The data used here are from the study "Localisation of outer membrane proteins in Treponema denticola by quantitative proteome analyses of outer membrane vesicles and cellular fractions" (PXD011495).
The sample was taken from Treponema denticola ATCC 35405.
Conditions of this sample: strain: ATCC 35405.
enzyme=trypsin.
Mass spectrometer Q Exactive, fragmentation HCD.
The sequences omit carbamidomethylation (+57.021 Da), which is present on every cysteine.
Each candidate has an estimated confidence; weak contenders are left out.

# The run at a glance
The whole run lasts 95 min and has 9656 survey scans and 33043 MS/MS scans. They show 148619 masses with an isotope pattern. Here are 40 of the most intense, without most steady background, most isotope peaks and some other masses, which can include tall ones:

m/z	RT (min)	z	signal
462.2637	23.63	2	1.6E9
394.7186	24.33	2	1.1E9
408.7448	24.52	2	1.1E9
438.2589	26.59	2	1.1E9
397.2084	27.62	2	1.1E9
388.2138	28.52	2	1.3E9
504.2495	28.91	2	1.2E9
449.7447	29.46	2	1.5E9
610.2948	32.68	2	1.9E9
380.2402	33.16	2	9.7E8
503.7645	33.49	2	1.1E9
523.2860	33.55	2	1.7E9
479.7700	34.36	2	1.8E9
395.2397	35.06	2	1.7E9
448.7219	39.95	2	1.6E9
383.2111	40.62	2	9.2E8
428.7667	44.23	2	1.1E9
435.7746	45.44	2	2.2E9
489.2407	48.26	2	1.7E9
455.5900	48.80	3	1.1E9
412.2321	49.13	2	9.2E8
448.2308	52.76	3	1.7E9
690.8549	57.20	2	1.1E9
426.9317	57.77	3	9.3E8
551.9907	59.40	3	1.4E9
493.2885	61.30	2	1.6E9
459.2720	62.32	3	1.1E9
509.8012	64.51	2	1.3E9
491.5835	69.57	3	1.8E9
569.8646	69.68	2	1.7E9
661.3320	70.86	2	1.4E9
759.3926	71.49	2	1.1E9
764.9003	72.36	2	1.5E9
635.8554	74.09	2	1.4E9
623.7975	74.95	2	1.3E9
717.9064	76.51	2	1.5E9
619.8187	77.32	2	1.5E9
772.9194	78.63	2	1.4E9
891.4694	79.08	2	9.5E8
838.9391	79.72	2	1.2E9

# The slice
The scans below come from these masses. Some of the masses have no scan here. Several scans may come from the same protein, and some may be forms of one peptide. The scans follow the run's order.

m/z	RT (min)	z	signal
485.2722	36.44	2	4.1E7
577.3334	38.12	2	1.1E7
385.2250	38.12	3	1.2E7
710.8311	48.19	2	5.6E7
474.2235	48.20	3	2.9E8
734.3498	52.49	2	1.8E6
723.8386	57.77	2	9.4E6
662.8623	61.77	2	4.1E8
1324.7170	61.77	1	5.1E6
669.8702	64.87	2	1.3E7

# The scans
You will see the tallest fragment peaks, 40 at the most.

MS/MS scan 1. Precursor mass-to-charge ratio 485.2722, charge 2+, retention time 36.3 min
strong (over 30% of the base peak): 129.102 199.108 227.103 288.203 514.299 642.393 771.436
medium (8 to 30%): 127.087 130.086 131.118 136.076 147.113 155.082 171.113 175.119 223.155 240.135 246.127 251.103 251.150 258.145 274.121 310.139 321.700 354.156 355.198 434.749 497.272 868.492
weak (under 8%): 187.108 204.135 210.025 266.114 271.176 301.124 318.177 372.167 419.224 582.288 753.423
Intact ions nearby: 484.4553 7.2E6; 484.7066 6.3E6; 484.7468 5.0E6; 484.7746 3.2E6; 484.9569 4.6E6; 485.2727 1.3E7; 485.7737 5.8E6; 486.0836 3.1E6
Rank 1: TPEKPELR, probability 99%
Protein: Pyruvate ferredoxin/flavodoxin oxidoreductase family protein (TDE_0665, Q73PY0)
Peak labels: [(171.11, "a2"), (175.12, "y1"), (199.11, "b2"), (227.10, "internal PE"), (240.14, "internal EK-H2O"), (258.15, "internal EK"), (271.18, "y2-NH3"), (288.20, "y2"), (310.14, "b3-H2O"), (321.70, "y5^2+"), (355.20, "internal PEK"), (434.75, "y7^2+"), (497.27, "y4-NH3"), (514.30, "y4"), (642.39, "y5"), (753.42, "y6-H2O"), (771.44, "y6"), (868.49, "y7")]

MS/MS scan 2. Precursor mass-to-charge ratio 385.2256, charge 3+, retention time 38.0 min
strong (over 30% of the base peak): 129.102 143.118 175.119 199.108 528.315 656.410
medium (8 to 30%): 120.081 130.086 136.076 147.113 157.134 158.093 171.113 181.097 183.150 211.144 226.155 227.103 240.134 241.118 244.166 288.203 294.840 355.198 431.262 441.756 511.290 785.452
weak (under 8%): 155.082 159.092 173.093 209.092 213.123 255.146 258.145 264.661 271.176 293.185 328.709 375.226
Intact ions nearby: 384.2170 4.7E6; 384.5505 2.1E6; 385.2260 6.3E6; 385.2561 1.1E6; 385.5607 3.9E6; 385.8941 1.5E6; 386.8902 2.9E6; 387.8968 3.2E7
Rank 1: GLTPEKPE[+14.0157]LR, probability 90%
Protein: Pyruvate ferredoxin/flavodoxin oxidoreductase family protein (TDE_0665, Q73PY0)
Peak labels: [(143.12, "a2"), (158.09, "y1-NH3"), (171.11, "b2"), (175.12, "y1"), (181.10, "internal TP-H2O"), (199.11, "internal TP"), (209.09, "internal PE-H2O"), (213.12, "internal PE[+14.0157]-CO"), (226.16, "internal KP"), (227.10, "internal PE"), (240.13, "internal EK-H2O"), (241.12, "internal PE[+14.0157]"), (244.17, "a3"), (258.15, "internal EK"), (264.66, "y4^2+"), (271.18, "y2-NH3"), (288.20, "y2"), (294.84, "y7^3+"), (328.71, "y5^2+"), (355.20, "internal PEK"), (431.26, "y3"), (441.76, "y7^2+"), (511.29, "y4-NH3"), (528.32, "y4"), (656.41, "y5"), (785.45, "y6")]

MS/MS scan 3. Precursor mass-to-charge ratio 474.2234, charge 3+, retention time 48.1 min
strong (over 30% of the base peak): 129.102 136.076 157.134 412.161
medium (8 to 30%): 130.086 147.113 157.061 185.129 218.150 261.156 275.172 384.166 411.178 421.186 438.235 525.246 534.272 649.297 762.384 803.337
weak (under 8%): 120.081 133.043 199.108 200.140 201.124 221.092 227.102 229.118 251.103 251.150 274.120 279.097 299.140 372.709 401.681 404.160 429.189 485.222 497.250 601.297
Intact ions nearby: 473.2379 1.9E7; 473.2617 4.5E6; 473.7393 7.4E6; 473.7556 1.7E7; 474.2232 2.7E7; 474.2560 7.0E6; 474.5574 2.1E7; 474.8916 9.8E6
Rank 1: QYHLYDYYGAK, probability 99%
Protein: Pyruvate ferredoxin/flavodoxin oxidoreductase family protein (TDE_0665, Q73PY0)
Peak labels: [(129.10, "y1-H2O"), (130.09, "y1-NH3"), (136.08, "immonium Y"), (147.11, "y1"), (200.14, "y2-H2O"), (201.12, "y2-NH3"), (218.15, "y2"), (221.09, "internal YG"), (251.10, "internal YD-CO"), (251.15, "internal HL"), (274.12, "b2-H2O"), (275.17, "y3"), (279.10, "internal YD"), (401.68, "b6-H2O^2+"), (411.18, "b3-H2O"), (412.16, "b3-NH3"), (429.19, "b3"), (438.24, "y4"), (525.25, "b4-NH3"), (601.30, "y5"), (803.34, "b6-NH3")]

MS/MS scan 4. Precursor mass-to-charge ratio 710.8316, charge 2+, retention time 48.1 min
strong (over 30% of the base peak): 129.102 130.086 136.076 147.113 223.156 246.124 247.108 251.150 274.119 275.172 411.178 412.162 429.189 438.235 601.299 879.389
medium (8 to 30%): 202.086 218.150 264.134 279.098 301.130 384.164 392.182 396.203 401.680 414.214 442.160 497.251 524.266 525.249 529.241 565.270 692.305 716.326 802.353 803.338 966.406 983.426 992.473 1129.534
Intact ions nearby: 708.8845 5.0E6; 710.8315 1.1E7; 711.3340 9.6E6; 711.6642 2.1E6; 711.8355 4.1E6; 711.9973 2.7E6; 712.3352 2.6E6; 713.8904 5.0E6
Same neutral mass as scan 3, in a different charge state and at about the same time. Recurring here: scan 3's b3, y1, y2, y3, y4 and y5.
Rank 1: QYHLYDYYGAK, probability 99%
Protein: Pyruvate ferredoxin/flavodoxin oxidoreductase family protein (TDE_0665, Q73PY0)
Peak labels: [(129.10, "y1-H2O"), (130.09, "y1-NH3"), (136.08, "immonium Y"), (147.11, "y1"), (218.15, "y2"), (223.16, "internal HL-CO"), (251.15, "internal HL"), (264.13, "a2"), (274.12, "b2-H2O"), (275.17, "y3"), (279.10, "internal YD"), (301.13, "internal YH"), (392.18, "internal LYD"), (401.68, "b6-H2O^2+"), (411.18, "b3-H2O"), (412.16, "b3-NH3"), (414.21, "internal YHL"), (429.19, "b3"), (438.24, "y4"), (442.16, "internal YDY"), (524.27, "b4-H2O"), (525.25, "b4-NH3"), (529.24, "internal HLYD"), (565.27, "y9^2+"), (601.30, "y5"), (716.33, "y6"), (802.35, "b6-H2O"), (803.34, "b6-NH3"), (879.39, "y7"), (966.41, "b7-NH3"), (983.43, "b7"), (992.47, "y8"), (1129.53, "y9")]

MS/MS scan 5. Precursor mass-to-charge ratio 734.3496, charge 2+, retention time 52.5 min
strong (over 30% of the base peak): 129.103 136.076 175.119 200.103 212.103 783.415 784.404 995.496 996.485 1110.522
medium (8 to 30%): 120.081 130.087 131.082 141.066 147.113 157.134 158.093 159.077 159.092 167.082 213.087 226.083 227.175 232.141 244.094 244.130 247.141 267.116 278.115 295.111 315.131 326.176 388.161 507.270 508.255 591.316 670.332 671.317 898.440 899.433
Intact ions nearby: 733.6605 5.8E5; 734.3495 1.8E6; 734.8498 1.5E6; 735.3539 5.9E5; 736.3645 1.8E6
Rank 1: GTAQN[+0.9840]PDIYFQGR, probability 75% or GTAQNPDIYFQ[+0.9840]GR, probability 20%
Positional isomers that this scan does not fully resolve.
Protein: Pyruvate ferredoxin/flavodoxin oxidoreductase family protein (TDE_0665, Q73PY0)
Peak labels (top candidate): [(120.08, "immonium F"), (131.08, "a2"), (136.08, "immonium Y"), (141.07, "b2-H2O"), (158.09, "y1-NH3"), (159.08, "b2"), (175.12, "y1"), (200.10, "internal AQ"), (212.10, "b3-H2O"), (213.09, "internal N[+0.9840]P"), (232.14, "y2"), (244.09, "internal QN[+0.9840]"), (315.13, "internal AQN[+0.9840]"), (507.27, "y4"), (670.33, "y5"), (783.42, "y6"), (898.44, "y7"), (995.50, "y8"), (1110.52, "y9")]

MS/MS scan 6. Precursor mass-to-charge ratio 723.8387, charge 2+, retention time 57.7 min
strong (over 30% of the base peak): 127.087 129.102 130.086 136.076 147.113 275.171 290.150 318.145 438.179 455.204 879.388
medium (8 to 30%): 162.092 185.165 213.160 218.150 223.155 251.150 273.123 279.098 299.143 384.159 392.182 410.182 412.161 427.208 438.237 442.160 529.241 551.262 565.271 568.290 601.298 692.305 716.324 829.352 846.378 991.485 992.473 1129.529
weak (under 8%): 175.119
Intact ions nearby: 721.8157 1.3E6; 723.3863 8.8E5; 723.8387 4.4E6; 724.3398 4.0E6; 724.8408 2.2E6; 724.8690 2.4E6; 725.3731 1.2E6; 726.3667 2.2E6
Compared with scan 4, this peptide measures about 26.01 Da heavier. The peaks in common include that scan's y3, y4, y5, y6, y7, y8, y9 and y9^2+. Shifted by that mass: that scan's b3 to 455.20.
Rank 1: [+26.0157]-QYHLYDYYGAK, probability 80%
Protein: Pyruvate ferredoxin/flavodoxin oxidoreductase family protein (TDE_0665, Q73PY0), if the peptide is right
Peak labels: [(127.09, "a1"), (129.10, "y1-H2O"), (130.09, "y1-NH3"), (136.08, "immonium Y"), (147.11, "y1"), (218.15, "y2"), (223.16, "internal HL-CO"), (251.15, "internal HL"), (275.17, "y3"), (279.10, "internal YD"), (290.15, "a2"), (318.15, "b2"), (384.16, "internal YYG"), (392.18, "internal LYD"), (427.21, "a3"), (438.18, "b3-NH3"), (438.24, "y4"), (442.16, "internal YDY"), (455.20, "b3"), (529.24, "internal HLYD"), (551.26, "b4-NH3"), (565.27, "y9^2+"), (568.29, "b4"), (601.30, "y5"), (716.32, "y6"), (829.35, "b6-NH3"), (846.38, "b6"), (879.39, "y7"), (992.47, "y8"), (1129.53, "y9")]

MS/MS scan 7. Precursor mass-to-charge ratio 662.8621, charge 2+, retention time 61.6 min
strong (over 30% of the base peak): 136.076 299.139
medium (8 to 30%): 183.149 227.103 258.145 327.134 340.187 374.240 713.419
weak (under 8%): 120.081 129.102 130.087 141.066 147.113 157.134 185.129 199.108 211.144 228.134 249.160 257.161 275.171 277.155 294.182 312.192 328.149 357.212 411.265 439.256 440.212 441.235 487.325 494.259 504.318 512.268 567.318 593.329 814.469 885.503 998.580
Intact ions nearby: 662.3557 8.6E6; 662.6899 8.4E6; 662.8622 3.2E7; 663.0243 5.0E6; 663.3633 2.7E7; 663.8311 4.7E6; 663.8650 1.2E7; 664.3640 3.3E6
Rank 1: YYLATPEIVQK, probability 99%
Protein: Pyruvate ferredoxin/flavodoxin oxidoreductase family protein (TDE_0665, Q73PY0)
Peak labels: [(129.10, "y1-H2O"), (130.09, "y1-NH3"), (136.08, "immonium Y"), (147.11, "y1"), (157.13, "internal LA-CO"), (185.13, "internal LA"), (199.11, "internal TP"), (227.10, "internal PE"), (228.13, "internal VQ"), (249.16, "internal YL-CO"), (257.16, "y2-H2O"), (258.15, "y2-NH3"), (275.17, "y2"), (277.16, "internal YL"), (299.14, "a2"), (327.13, "b2"), (328.15, "internal TPE"), (340.19, "internal PEI"), (357.21, "y6^2+"), (374.24, "y3"), (439.26, "internal PEIV"), (440.21, "b3"), (441.24, "internal TPEI"), (487.33, "y4"), (567.32, "internal PEIVQ"), (713.42, "y6"), (814.47, "y7"), (885.50, "y8"), (998.58, "y9")]

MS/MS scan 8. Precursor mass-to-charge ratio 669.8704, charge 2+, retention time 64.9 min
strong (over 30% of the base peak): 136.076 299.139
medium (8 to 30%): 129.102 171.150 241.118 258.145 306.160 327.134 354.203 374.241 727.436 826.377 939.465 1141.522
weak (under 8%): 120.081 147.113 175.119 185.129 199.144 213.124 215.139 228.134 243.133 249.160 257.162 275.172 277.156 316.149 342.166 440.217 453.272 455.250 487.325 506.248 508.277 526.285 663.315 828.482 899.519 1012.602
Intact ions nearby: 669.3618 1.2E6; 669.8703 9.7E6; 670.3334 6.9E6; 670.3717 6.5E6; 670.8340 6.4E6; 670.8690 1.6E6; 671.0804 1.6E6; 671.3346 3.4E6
Relative to scan 7, the neutral mass is about 14.02 Da heavier. Recurring here: scan 7's b2, b3, y1, y2, y3 and y4. Shifted by that mass: scan 7's y6 to 727.44, y7 to 828.48, y8 to 899.52, y9 to 1012.60.
Rank 1: YYLATPE[+14.0157]IVQK, probability 90%
Protein: Pyruvate ferredoxin/flavodoxin oxidoreductase family protein (TDE_0665, Q73PY0)
Peak labels: [(129.10, "y1-H2O"), (136.08, "immonium Y"), (147.11, "y1"), (185.13, "internal LA"), (213.12, "internal PE[+14.0157]-CO"), (228.13, "internal VQ"), (241.12, "internal PE[+14.0157]"), (249.16, "internal YL-CO"), (257.16, "y2-H2O"), (258.15, "y2-NH3"), (275.17, "y2"), (277.16, "internal YL"), (299.14, "a2"), (327.13, "b2"), (342.17, "internal TPE[+14.0157]"), (354.20, "internal PE[+14.0157]I"), (374.24, "y3"), (440.22, "b3"), (453.27, "internal PE[+14.0157]IV"), (455.25, "internal TPE[+14.0157]I"), (487.33, "y4"), (727.44, "y6"), (828.48, "y7"), (899.52, "y8"), (1012.60, "y9")]

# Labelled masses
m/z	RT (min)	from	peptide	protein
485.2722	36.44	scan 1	TPEKPELR	Pyruvate ferredoxin/flavodoxin oxidoreductase family protein (Q73PY0)
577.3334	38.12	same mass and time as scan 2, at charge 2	GLTPEKPE[+14.0157]LR	Pyruvate ferredoxin/flavodoxin oxidoreductase family protein (Q73PY0)
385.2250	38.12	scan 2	GLTPEKPE[+14.0157]LR	Pyruvate ferredoxin/flavodoxin oxidoreductase family protein (Q73PY0)
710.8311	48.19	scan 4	QYHLYDYYGAK	Pyruvate ferredoxin/flavodoxin oxidoreductase family protein (Q73PY0)
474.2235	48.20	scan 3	QYHLYDYYGAK	Pyruvate ferredoxin/flavodoxin oxidoreductase family protein (Q73PY0)
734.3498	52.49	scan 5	GTAQN[+0.9840]PDIYFQGR (site uncertain)	Pyruvate ferredoxin/flavodoxin oxidoreductase family protein (Q73PY0)
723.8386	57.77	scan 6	[+26.0157]-QYHLYDYYGAK (uncertain)	Pyruvate ferredoxin/flavodoxin oxidoreductase family protein (Q73PY0), if the peptide is right
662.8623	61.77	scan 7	YYLATPEIVQK	Pyruvate ferredoxin/flavodoxin oxidoreductase family protein (Q73PY0)
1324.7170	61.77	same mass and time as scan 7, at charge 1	YYLATPEIVQK	Pyruvate ferredoxin/flavodoxin oxidoreductase family protein (Q73PY0)
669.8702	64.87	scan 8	YYLATPE[+14.0157]IVQK	Pyruvate ferredoxin/flavodoxin oxidoreductase family protein (Q73PY0)

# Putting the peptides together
- Scans 1, 2, 3, 4, 5, 7 and 8: 5 peptides of Pyruvate ferredoxin/flavodoxin oxidoreductase family protein (TDE_0665, Q73PY0). These scans cover residues 209-231, 237-247 and 259-269 of its 1186 residues. Scan 6 may belong here too.